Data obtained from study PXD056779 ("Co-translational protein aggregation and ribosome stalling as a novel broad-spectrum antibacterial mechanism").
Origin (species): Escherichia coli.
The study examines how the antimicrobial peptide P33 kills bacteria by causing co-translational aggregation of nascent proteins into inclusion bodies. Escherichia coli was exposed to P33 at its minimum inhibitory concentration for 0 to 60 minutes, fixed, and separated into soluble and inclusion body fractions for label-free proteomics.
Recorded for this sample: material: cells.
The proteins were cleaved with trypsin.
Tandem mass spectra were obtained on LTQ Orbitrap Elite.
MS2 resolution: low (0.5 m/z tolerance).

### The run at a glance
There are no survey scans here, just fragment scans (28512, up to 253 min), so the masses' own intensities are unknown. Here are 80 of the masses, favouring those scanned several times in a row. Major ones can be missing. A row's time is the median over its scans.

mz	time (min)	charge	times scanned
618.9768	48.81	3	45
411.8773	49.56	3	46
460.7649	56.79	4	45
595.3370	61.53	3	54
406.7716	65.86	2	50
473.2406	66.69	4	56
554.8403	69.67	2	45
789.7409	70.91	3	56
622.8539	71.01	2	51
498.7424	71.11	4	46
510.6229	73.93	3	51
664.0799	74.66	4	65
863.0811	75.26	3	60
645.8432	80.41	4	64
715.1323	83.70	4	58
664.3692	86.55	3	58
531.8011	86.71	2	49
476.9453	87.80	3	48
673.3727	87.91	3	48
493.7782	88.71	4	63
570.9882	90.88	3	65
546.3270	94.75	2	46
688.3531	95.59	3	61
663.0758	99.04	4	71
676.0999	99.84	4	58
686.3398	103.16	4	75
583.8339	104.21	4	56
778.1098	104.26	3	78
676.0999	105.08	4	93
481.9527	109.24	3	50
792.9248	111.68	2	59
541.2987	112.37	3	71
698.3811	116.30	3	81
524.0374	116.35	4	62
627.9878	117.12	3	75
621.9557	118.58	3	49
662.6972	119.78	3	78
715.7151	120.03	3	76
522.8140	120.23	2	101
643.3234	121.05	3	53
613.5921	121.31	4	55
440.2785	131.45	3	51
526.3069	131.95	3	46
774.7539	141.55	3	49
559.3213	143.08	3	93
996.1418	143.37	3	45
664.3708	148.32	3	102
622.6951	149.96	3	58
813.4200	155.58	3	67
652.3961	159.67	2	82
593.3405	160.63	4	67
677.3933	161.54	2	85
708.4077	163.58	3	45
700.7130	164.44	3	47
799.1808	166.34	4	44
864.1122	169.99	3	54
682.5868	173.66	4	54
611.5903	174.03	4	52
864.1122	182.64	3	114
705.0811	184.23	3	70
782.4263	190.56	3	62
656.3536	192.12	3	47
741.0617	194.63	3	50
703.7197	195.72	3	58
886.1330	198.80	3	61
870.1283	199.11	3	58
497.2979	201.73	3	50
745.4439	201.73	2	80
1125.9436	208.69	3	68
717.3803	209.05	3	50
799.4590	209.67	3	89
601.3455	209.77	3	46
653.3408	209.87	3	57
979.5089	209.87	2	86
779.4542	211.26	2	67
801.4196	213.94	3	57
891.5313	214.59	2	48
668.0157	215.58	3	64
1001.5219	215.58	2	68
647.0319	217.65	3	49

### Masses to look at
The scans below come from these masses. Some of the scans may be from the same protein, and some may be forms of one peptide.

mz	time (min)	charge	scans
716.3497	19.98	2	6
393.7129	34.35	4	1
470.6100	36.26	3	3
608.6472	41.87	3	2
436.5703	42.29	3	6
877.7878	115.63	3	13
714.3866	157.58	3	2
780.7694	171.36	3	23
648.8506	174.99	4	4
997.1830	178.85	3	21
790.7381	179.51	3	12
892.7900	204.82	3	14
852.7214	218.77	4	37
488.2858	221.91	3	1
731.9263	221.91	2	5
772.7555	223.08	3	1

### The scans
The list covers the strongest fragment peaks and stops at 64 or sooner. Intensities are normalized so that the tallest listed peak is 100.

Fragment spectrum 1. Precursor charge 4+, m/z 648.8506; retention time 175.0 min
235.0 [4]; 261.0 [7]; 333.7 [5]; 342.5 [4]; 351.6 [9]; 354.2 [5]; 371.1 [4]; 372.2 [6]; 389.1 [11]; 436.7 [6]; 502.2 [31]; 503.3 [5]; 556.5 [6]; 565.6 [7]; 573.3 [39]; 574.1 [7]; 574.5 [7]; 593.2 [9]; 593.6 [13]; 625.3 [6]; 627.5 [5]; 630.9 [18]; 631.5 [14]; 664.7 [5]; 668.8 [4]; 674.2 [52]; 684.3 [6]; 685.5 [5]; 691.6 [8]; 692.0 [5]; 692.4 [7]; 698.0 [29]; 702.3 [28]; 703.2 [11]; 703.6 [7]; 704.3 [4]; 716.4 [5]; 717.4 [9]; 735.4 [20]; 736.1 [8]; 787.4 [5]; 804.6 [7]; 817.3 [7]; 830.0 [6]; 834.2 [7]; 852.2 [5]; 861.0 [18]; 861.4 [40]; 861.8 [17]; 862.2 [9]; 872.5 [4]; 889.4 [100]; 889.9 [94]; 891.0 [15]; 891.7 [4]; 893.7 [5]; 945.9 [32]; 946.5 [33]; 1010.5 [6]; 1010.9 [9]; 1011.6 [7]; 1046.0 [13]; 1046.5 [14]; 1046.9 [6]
Peak assignments:
* 593.2 = y5+
* 573.3 = y10++
* 674.2 = b13++
Possible identities:
#1 IYTLTLAPSLDSATITPQIYPEGK (fairly confident, 90%)

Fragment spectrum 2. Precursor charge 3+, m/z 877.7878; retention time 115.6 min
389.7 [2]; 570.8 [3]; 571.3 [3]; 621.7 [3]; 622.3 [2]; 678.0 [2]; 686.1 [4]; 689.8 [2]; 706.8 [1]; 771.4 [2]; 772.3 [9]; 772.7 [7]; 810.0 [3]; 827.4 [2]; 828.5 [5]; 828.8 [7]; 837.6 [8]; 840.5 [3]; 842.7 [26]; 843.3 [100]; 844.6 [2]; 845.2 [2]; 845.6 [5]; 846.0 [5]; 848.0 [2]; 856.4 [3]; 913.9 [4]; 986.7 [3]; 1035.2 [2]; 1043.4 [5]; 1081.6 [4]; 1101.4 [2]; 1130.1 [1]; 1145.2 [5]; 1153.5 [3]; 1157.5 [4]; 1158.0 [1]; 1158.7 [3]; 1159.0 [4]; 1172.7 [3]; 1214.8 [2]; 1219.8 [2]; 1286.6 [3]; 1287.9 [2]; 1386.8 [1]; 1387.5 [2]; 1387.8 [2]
Peak assignments:
* 1287.9 = y24++
* 571.3 = b6+
* 986.7 = b20++
Possible identities:
#1 GSDLVVTAIAEGRKAADGIM(+15.99)NWLEV (fairly confident, 90%)

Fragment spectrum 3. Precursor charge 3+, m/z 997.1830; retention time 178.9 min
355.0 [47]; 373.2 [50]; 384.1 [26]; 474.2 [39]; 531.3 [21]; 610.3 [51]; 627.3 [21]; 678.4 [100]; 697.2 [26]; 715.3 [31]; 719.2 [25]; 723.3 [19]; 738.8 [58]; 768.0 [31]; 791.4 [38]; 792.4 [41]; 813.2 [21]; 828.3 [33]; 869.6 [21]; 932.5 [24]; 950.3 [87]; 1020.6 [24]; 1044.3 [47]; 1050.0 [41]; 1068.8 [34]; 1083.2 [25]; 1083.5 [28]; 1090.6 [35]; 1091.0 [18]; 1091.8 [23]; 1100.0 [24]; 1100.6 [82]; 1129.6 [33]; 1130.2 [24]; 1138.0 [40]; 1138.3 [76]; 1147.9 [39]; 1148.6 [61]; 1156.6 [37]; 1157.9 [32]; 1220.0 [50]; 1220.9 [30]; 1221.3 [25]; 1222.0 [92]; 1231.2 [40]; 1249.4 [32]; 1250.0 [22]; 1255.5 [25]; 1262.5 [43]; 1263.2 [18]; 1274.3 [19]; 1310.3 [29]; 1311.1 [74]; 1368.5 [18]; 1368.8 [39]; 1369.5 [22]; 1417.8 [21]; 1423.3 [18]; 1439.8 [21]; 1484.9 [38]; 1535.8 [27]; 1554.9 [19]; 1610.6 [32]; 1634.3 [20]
Peak assignments:
* 373.2 = y3+ +PTR
* 474.2 = y4+ +T
* 531.3 = y5+ +G
* 678.4 = y6+ +F
* 791.4 = y7+ +I
* 1090.6 = y10+ +DAI
* 1368.8 = y12+ +DY
* 1439.8 = y13+ +A
* 1138.3 = y21++
* 715.3 = b8+
* 1083.5 = b12+
* 719.2 = b15++ +PQE
* 950.3 = b19++
* 1100.0 = b22++ +DAI
* 1156.6 = b23++ +I
* 1091.0 = b22-H2O++
* 1221.3 = b24-H2O++
* 627.3 = b7-NH3+ or y11++
Possible identities:
#1 AGGKTQTAPVATPQELADYDAIIFGTPTR (fairly confident, 90%)

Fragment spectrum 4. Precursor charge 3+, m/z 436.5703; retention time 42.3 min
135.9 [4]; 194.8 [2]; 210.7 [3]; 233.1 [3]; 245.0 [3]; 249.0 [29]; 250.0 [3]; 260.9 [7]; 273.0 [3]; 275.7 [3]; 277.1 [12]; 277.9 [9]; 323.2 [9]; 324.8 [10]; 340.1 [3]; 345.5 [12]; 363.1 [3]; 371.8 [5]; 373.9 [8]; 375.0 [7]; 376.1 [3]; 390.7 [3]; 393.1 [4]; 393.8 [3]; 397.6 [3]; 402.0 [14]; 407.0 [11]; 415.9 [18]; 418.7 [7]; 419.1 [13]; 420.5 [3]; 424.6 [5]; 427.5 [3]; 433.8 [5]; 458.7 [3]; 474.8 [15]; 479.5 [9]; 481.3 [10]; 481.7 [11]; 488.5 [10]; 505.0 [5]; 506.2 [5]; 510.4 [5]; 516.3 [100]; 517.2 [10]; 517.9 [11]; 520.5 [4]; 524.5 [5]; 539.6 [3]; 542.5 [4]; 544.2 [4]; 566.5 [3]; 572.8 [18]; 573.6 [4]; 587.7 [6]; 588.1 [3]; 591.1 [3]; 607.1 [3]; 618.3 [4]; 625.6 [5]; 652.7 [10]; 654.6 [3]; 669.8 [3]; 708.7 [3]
Peak assignments:
* 516.3 = y9++
* 572.8 = y10++ +L
* 277.1 = b2+ +YL
* 618.3 = b5+ +DLI
* 345.5 = b6++ or y6++
Possible identities:
#1 YLDLIANDKSR (confident, 99%)

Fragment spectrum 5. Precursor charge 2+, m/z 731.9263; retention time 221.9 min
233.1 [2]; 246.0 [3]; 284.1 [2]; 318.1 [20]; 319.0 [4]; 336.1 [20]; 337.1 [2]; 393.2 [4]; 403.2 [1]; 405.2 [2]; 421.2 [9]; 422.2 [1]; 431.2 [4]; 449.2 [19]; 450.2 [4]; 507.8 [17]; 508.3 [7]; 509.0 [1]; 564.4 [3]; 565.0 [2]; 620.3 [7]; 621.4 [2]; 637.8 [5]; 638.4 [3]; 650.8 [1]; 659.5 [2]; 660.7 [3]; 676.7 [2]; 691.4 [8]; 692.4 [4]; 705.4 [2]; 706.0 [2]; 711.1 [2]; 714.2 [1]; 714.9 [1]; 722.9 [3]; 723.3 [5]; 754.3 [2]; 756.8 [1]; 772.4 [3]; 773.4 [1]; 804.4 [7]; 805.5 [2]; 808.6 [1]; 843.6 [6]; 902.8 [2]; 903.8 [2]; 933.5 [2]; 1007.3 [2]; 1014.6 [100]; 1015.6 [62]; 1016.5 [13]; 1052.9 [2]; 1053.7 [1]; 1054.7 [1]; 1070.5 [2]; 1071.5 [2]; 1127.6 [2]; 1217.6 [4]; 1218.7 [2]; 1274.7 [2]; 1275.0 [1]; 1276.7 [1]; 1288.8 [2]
Peak assignments:
* 246.0 = y2+ +AR
* 393.2 = y3+ +F
* 620.3 = y5+ +NI
* 691.4 = y6+ +A
* 804.4 = y7+ +L
* 1014.6 = y9+ +PI
* 507.8 = y9++
* 564.4 = y10++ +I
* 1274.7 = y11+ +F
* 637.8 = y11++
* 336.1 = b3+ +STF
* 449.2 = b4+ +I
* 772.4 = b7+ +PIL
* 843.6 = b8+ +A
* 1070.5 = b10+ +NI
* 1217.6 = b11+ +F
* 1288.8 = b12+ +A
* 318.1 = b3-H2O+
* 431.2 = b4-H2O+
* 421.2 = a4+
* 722.9 = parent-H2O++
* 450.2 = b4+ isotope
* 621.4 = y5+ isotope
* 692.4 = y6+ isotope
* 773.4 = b7+ isotope
* 805.5 = y7+ isotope
* 1015.6 = y9+ isotope
* 1218.7 = b11+ isotope
Possible identities:
#1 STFIPILANIFAR (confident, 99%)

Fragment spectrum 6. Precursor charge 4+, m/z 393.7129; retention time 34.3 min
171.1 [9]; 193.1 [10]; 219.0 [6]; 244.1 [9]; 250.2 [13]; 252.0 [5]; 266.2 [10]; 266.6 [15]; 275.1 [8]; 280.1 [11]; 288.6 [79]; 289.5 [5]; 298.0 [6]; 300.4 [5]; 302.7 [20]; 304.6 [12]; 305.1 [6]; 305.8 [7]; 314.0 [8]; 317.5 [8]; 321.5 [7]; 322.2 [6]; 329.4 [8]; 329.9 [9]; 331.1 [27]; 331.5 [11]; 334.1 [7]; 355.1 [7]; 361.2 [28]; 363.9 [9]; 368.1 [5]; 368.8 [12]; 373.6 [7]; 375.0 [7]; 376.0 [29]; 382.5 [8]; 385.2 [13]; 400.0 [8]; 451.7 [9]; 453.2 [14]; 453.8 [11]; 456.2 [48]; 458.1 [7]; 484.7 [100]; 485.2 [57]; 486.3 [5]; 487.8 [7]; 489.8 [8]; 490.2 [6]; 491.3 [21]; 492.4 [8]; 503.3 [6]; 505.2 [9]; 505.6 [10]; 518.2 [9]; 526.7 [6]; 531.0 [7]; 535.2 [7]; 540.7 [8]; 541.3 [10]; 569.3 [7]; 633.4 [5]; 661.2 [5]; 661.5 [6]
Peak assignments:
* 275.1 = y3+ +AGK
* 503.3 = y5+ +ID
* 400.0 = y8++ +SAH
* 456.2 = y9++ +I
* 484.7 = y10++ +G
* 541.3 = y11++ +I
* 491.3 = b3+ +(+57.02)-YRN
* 302.7 = b4++ +I
* 661.5 = b5+ +G
* 193.1 = a1+
* 492.4 = b3+ isotope
Possible identities:
#1 (+57.02)-YRNIGISAHIDAGK (leaning, 70%)

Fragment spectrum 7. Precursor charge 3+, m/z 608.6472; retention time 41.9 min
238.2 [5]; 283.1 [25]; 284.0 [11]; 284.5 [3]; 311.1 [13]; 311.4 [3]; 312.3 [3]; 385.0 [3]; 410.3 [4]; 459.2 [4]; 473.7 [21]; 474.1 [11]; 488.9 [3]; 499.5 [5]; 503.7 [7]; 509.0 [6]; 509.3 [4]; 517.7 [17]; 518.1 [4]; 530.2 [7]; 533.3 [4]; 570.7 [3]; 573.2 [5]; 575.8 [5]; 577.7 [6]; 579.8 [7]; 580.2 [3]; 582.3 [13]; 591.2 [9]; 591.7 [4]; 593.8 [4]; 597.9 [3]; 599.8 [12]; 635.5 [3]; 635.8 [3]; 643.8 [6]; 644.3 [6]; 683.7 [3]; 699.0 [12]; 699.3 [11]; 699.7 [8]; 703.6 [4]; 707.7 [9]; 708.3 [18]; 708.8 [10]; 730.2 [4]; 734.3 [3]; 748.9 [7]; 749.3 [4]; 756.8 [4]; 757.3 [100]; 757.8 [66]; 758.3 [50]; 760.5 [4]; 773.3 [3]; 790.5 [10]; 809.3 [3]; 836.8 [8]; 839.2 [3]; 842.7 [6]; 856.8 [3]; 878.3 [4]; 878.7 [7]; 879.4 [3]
Peak assignments:
* 790.5 = y7+
* 473.7 = y8++ +R
* 708.3 = y12++
* 757.3 = y13++ +V
* 311.1 = b2+ +YF
* 410.3 = b3+ +V
* 517.7 = b8++
* 699.0 = y12-H2O++
Possible identities:
#1 YFVQQVIRPSSKENE (confident, 99%)

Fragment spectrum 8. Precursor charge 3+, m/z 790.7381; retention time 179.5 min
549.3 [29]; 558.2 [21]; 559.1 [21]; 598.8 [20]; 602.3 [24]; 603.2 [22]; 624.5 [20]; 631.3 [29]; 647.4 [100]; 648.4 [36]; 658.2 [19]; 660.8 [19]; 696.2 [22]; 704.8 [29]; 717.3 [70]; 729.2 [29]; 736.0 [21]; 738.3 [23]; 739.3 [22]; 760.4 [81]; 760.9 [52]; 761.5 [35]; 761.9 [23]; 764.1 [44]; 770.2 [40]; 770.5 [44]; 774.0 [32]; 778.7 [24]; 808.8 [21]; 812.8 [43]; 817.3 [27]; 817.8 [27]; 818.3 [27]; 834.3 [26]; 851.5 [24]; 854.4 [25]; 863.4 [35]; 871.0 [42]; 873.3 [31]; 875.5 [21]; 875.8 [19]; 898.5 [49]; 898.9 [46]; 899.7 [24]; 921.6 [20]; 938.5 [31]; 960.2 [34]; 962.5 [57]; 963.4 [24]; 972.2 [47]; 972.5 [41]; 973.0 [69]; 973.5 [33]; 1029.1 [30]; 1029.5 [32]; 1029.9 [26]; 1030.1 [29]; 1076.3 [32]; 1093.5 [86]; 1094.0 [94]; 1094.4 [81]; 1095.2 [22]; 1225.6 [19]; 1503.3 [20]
Peak assignments:
* 647.4 = y5+
* 760.4 = y6+ +I
* 875.5 = y7+ +D
* 962.5 = y8+ +S
* 602.3 = y10++ +KI
* 898.5 = y15++
* 1093.5 = y18++ +ENF
* 729.2 = y18+++
* 738.3 = b6+
* 851.5 = b7+ +I
* 938.5 = b8+ +S
* 704.8 = b12++
* 558.2 = b5-NH3+
* 834.3 = b7-NH3+
* 648.4 = y5+ isotope
* 963.4 = y8+ isotope
Possible identities:
#1 AIENFYISNNKISDIPEFVR via the M+1 peak (fairly confident, 90%)

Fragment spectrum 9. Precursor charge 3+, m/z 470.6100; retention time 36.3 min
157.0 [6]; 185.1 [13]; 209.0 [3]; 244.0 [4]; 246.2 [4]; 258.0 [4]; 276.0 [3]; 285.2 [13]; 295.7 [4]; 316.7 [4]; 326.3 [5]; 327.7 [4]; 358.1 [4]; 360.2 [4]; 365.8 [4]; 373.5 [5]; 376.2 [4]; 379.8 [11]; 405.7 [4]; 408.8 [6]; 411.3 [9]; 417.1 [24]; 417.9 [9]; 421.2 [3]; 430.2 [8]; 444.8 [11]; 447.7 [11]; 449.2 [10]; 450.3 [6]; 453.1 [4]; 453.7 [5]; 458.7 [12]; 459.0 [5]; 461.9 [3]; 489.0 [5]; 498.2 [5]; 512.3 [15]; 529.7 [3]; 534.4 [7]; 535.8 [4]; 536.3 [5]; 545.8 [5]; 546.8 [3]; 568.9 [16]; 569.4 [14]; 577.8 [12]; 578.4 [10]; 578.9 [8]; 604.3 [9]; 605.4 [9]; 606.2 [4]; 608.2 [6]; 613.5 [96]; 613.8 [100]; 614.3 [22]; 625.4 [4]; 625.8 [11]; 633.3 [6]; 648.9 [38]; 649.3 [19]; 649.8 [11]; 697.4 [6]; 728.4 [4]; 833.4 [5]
Peak assignments:
* 608.2 = y5+
* 534.4 = y9++
* 577.8 = y10++ +S
* 613.8 = y11++ +A
* 648.9 = y12++ +A
* 185.1 = b2+ +LA
Possible identities:
#1 LAASIAFKEGFKK (fairly confident, 90%)

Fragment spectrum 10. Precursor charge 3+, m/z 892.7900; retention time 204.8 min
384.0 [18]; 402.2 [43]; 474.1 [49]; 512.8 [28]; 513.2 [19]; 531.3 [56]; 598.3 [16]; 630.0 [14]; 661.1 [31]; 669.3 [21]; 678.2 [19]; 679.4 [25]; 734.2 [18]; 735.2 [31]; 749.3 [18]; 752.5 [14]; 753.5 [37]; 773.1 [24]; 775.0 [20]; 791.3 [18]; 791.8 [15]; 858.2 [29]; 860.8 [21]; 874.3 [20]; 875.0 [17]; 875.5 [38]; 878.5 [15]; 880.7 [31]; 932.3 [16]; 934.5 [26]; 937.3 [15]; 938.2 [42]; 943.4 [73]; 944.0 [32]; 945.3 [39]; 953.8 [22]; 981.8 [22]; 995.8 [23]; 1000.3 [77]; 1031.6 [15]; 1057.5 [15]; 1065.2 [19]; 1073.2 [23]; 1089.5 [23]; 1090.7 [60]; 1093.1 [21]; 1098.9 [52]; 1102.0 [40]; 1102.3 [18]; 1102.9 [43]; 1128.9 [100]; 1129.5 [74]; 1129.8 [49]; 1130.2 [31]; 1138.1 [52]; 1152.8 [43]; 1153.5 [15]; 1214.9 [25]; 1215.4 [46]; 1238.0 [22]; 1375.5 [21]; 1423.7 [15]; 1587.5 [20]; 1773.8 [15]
Against scan 3, the neutral mass is about 313.18 Da lighter. Recurring here: that scan's y4+, y5+, y6+, y7+, y10+ and y21++. Shifted by that mass, divided by the ion's charge: scan 3's b8+ to 402.2 (b4+ here), b22++ to 943.4 (b18++ here), b23++ to 1000.3 (b19++ here).
Peak assignments:
* 474.1 = y4+
* 531.3 = y5+ +G
* 678.2 = y6+ +F
* 791.3 = y7+ +I
* 1090.7 = y10+ +DAI
* 953.8 = y17++
* 1089.5 = y20++ +VAT
* 1138.1 = y21++ +P
* 402.2 = b4+
* 598.3 = b6+ +PV
* 669.3 = b7+ +A
* 1423.7 = b14+
* 943.4 = b18++
* 1000.3 = b19++ +I
* 1102.0 = b21++ +FG
* 1152.8 = b22++ +T
* 513.2 = y5-H2O+
* 752.5 = b8-H2O+
* 934.5 = b18-H2O++
* 1093.1 = b21-H2O++
Possible identities:
#1 TQTAPVATPQELADYDAIIFGTPTR (confident, 99%)

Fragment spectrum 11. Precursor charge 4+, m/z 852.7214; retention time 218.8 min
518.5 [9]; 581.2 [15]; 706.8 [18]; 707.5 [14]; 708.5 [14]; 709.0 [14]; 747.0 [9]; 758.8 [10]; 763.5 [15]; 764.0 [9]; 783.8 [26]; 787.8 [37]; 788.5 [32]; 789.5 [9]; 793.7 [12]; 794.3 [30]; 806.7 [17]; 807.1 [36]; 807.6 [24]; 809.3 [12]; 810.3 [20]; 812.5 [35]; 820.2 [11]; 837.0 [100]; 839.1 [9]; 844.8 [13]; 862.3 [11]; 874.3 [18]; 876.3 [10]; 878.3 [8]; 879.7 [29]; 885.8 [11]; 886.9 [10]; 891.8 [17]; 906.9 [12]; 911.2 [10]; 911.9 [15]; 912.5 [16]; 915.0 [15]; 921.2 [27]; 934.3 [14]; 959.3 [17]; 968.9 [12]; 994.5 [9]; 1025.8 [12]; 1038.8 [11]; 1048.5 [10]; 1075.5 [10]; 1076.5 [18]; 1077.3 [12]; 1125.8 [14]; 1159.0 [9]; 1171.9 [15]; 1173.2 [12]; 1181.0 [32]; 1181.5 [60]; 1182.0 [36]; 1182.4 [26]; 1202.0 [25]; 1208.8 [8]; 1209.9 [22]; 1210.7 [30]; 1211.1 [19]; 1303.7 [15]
Peak assignments: no ion series assigned
Possible identities: no reliable match

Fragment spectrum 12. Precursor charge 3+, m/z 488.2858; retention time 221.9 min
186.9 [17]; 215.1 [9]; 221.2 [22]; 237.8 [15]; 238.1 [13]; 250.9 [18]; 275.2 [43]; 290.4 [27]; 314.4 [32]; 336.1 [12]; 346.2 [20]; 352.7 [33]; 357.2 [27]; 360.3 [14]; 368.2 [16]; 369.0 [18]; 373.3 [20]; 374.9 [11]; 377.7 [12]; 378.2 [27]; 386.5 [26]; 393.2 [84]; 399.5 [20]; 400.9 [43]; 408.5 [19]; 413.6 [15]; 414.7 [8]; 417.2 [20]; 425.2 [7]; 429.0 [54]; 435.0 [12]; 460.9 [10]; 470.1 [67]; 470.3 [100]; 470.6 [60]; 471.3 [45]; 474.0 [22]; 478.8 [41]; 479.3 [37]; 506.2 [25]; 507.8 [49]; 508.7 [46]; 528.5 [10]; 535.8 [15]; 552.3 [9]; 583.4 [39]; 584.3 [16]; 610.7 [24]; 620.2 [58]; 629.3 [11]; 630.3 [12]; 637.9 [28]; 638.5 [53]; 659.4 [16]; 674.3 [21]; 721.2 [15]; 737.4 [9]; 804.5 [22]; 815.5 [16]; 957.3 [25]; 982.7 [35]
Same neutral mass as scan 5, in a different charge state and at about the same time. Recurring here: that scan's b3+, y3+, y5+, y7+, y9++ and y11++.
Peak assignments:
* 393.2 = y3+ +FAR
* 506.2 = y4+ +I
* 620.2 = y5+ +N
* 346.2 = y6++ +A
* 804.5 = y7+ +L
* 507.8 = y9++ +PI
* 637.9 = y11++ +FI
* 336.1 = b3+ +STF
* 659.4 = b6+ +IPI
* 386.5 = b7++ +L
* 957.3 = b9+ +AN
* 479.3 = b9++
* 535.8 = b10++ +I
* 377.7 = b7-H2O++
* 470.3 = b9-H2O++
Possible identities:
#1 STFIPILANIFAR (confident, 99%)

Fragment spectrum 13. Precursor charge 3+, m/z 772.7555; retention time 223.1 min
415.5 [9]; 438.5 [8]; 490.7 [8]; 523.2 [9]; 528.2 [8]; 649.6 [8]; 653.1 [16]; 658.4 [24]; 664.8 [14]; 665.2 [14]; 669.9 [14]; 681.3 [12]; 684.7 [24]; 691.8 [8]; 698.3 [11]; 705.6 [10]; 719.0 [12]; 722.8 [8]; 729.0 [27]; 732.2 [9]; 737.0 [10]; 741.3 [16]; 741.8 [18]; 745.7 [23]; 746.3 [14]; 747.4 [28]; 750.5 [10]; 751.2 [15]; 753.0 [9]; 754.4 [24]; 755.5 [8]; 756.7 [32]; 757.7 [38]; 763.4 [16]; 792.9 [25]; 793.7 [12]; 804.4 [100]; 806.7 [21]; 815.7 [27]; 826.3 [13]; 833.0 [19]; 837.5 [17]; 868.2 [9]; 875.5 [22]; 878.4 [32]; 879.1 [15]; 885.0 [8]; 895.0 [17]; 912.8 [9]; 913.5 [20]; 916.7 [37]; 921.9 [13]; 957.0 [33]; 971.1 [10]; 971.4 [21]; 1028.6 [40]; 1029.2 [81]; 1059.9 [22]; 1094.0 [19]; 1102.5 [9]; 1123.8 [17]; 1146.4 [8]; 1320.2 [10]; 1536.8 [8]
Peak assignments:
* 756.7 = y6+
* 792.9 = y13++
* 878.4 = y15++ +GL
* 913.5 = y16++ +A
* 971.4 = y17++ +D
* 1028.6 = y18++ +D
* 1102.5 = y19++ +F
* 732.2 = b7+
Possible identities:
#1 LFDDAGLILVDFKLEFGLYK (fairly confident, 90%)

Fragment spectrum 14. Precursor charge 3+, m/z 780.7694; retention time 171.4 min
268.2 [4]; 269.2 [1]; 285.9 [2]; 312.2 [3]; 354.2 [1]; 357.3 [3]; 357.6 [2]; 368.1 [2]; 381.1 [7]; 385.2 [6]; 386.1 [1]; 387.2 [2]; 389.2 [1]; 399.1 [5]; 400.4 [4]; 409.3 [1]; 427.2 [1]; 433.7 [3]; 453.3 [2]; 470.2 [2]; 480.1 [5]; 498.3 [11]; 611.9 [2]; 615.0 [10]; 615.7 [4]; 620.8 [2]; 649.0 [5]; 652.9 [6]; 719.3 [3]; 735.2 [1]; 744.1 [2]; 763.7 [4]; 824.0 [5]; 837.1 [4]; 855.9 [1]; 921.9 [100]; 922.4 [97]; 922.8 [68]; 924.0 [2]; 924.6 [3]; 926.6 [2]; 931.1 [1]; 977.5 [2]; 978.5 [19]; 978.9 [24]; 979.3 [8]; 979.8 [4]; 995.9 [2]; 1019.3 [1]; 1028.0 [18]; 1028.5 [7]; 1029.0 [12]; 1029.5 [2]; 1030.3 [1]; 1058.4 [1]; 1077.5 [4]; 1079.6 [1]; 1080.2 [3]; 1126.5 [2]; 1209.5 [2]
Peak assignments:
* 824.0 = y13++
* 921.9 = y15++ +PV
* 978.9 = y16++ +I
* 652.9 = y16+++
* 1028.0 = y17++ +V
* 1077.5 = y18++ +V
* 385.2 = b4+
* 498.3 = b5+ +I
* 611.9 = y10-H2O++
* 268.2 = b3-H2O+
* 357.3 = a4+
* 615.0 = b11++ or y15+++
* 386.1 = b4+ isotope
Possible identities:
#1 VSVVIPVYNEQESLPELIRR (fairly confident, 90%)

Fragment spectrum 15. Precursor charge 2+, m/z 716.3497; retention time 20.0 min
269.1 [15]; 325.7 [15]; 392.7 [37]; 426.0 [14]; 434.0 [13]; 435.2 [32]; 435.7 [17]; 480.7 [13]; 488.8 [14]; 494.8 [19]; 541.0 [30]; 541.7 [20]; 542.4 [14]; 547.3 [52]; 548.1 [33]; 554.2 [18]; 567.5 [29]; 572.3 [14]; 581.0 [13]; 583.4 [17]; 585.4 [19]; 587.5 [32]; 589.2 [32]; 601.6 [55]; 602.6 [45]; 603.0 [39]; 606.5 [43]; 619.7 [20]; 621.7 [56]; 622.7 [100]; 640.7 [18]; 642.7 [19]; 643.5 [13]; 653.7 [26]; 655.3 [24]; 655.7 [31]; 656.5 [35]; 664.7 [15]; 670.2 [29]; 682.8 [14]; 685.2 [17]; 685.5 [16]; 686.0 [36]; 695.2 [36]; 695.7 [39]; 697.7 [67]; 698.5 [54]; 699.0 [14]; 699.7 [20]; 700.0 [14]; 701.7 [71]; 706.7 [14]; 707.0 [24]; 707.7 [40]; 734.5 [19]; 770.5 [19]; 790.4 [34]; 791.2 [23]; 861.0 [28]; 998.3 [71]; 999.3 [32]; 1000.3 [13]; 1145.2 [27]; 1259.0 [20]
Peak assignments:
* 790.4 = y8+
* 998.3 = y10+ +HA
* 1145.2 = y11+ +F
* 434.0 = b4+
* 770.5 = b8+
* 269.1 = b3-H2O+
* 554.2 = b5-NH3+
* 999.3 = y10+ isotope
Possible identities:
#1 GTKFHAGANVGC(+57.02)GR (confident, 99%)

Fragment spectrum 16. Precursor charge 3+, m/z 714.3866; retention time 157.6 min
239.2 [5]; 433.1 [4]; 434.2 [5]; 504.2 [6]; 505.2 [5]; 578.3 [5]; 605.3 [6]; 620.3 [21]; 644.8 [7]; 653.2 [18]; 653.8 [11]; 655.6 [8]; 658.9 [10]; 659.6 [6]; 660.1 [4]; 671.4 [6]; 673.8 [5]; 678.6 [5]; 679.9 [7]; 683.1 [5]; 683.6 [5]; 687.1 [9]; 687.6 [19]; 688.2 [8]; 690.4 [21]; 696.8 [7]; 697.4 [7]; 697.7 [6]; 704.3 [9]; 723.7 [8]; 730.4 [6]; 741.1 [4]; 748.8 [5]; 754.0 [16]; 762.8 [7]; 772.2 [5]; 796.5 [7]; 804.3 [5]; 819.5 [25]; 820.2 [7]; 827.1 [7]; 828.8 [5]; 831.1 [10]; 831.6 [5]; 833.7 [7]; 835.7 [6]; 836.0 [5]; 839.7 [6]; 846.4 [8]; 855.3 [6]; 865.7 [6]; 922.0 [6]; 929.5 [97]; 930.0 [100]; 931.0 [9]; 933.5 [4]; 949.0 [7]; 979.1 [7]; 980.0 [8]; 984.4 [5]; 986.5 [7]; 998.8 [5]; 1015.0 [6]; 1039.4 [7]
Peak assignments:
* 433.1 = y5+
* 504.2 = y6+ +A
* 704.3 = y8+ +SL
* 819.5 = y9+ +D
* 730.4 = y15++
* 929.5 = y19++
* 620.3 = y19+++
* 979.1 = y20++ +V
* 605.3 = b12++
* 754.0 = b15-H2O++
* 653.2 = y20+++ or b13-H2O++
Possible identities:
#1 IAVPDGEKTLNAIDSLAASGAK (confident, 99%)

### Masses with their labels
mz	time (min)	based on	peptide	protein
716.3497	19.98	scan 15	GTKFHAGANVGC(+57.02)GR	rpmA
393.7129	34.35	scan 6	(+57.02)-YRNIGISAHIDAGK (uncertain)	fusA, if the peptide is right
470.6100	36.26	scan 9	LAASIAFKEGFKK	fusA
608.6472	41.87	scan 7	YFVQQVIRPSSKENE	arnC
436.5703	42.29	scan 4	YLDLIANDKSR	lysU
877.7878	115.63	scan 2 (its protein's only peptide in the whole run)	GSDLVVTAIAEGRKAADGIM(+15.99)NWLEV	gltD (rests on one peptide)
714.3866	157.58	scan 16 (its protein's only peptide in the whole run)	IAVPDGEKTLNAIDSLAASGAK	araF (rests on one peptide)
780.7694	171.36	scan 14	VSVVIPVYNEQESLPELIRR	arnC
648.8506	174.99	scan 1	IYTLTLAPSLDSATITPQIYPEGK	pfkB
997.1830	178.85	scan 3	AGGKTQTAPVATPQELADYDAIIFGTPTR	wrbA
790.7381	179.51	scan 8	AIENFYISNNKISDIPEFVR via the M+1 peak	aspA
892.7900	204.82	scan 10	TQTAPVATPQELADYDAIIFGTPTR	wrbA
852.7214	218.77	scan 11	unknown	-
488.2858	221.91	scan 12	STFIPILANIFAR	arnC
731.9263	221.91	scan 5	STFIPILANIFAR	arnC
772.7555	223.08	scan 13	LFDDAGLILVDFKLEFGLYK	purC

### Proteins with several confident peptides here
- Scans 3 and 10: 2 peptides of NAD(P)H dehydrogenase (quinone) (wrbA, P0A8G6). These scans cover residues 51-79 of its 198 residues.
- Scans 5, 7, 12 and 14: 3 peptides of Undecaprenyl-phosphate 4-deoxy-4-formamido-L-arabinose transferase (arnC, Q8XDZ5). These scans cover residues 10-29, 181-193 and 308-322 of its 322 residues.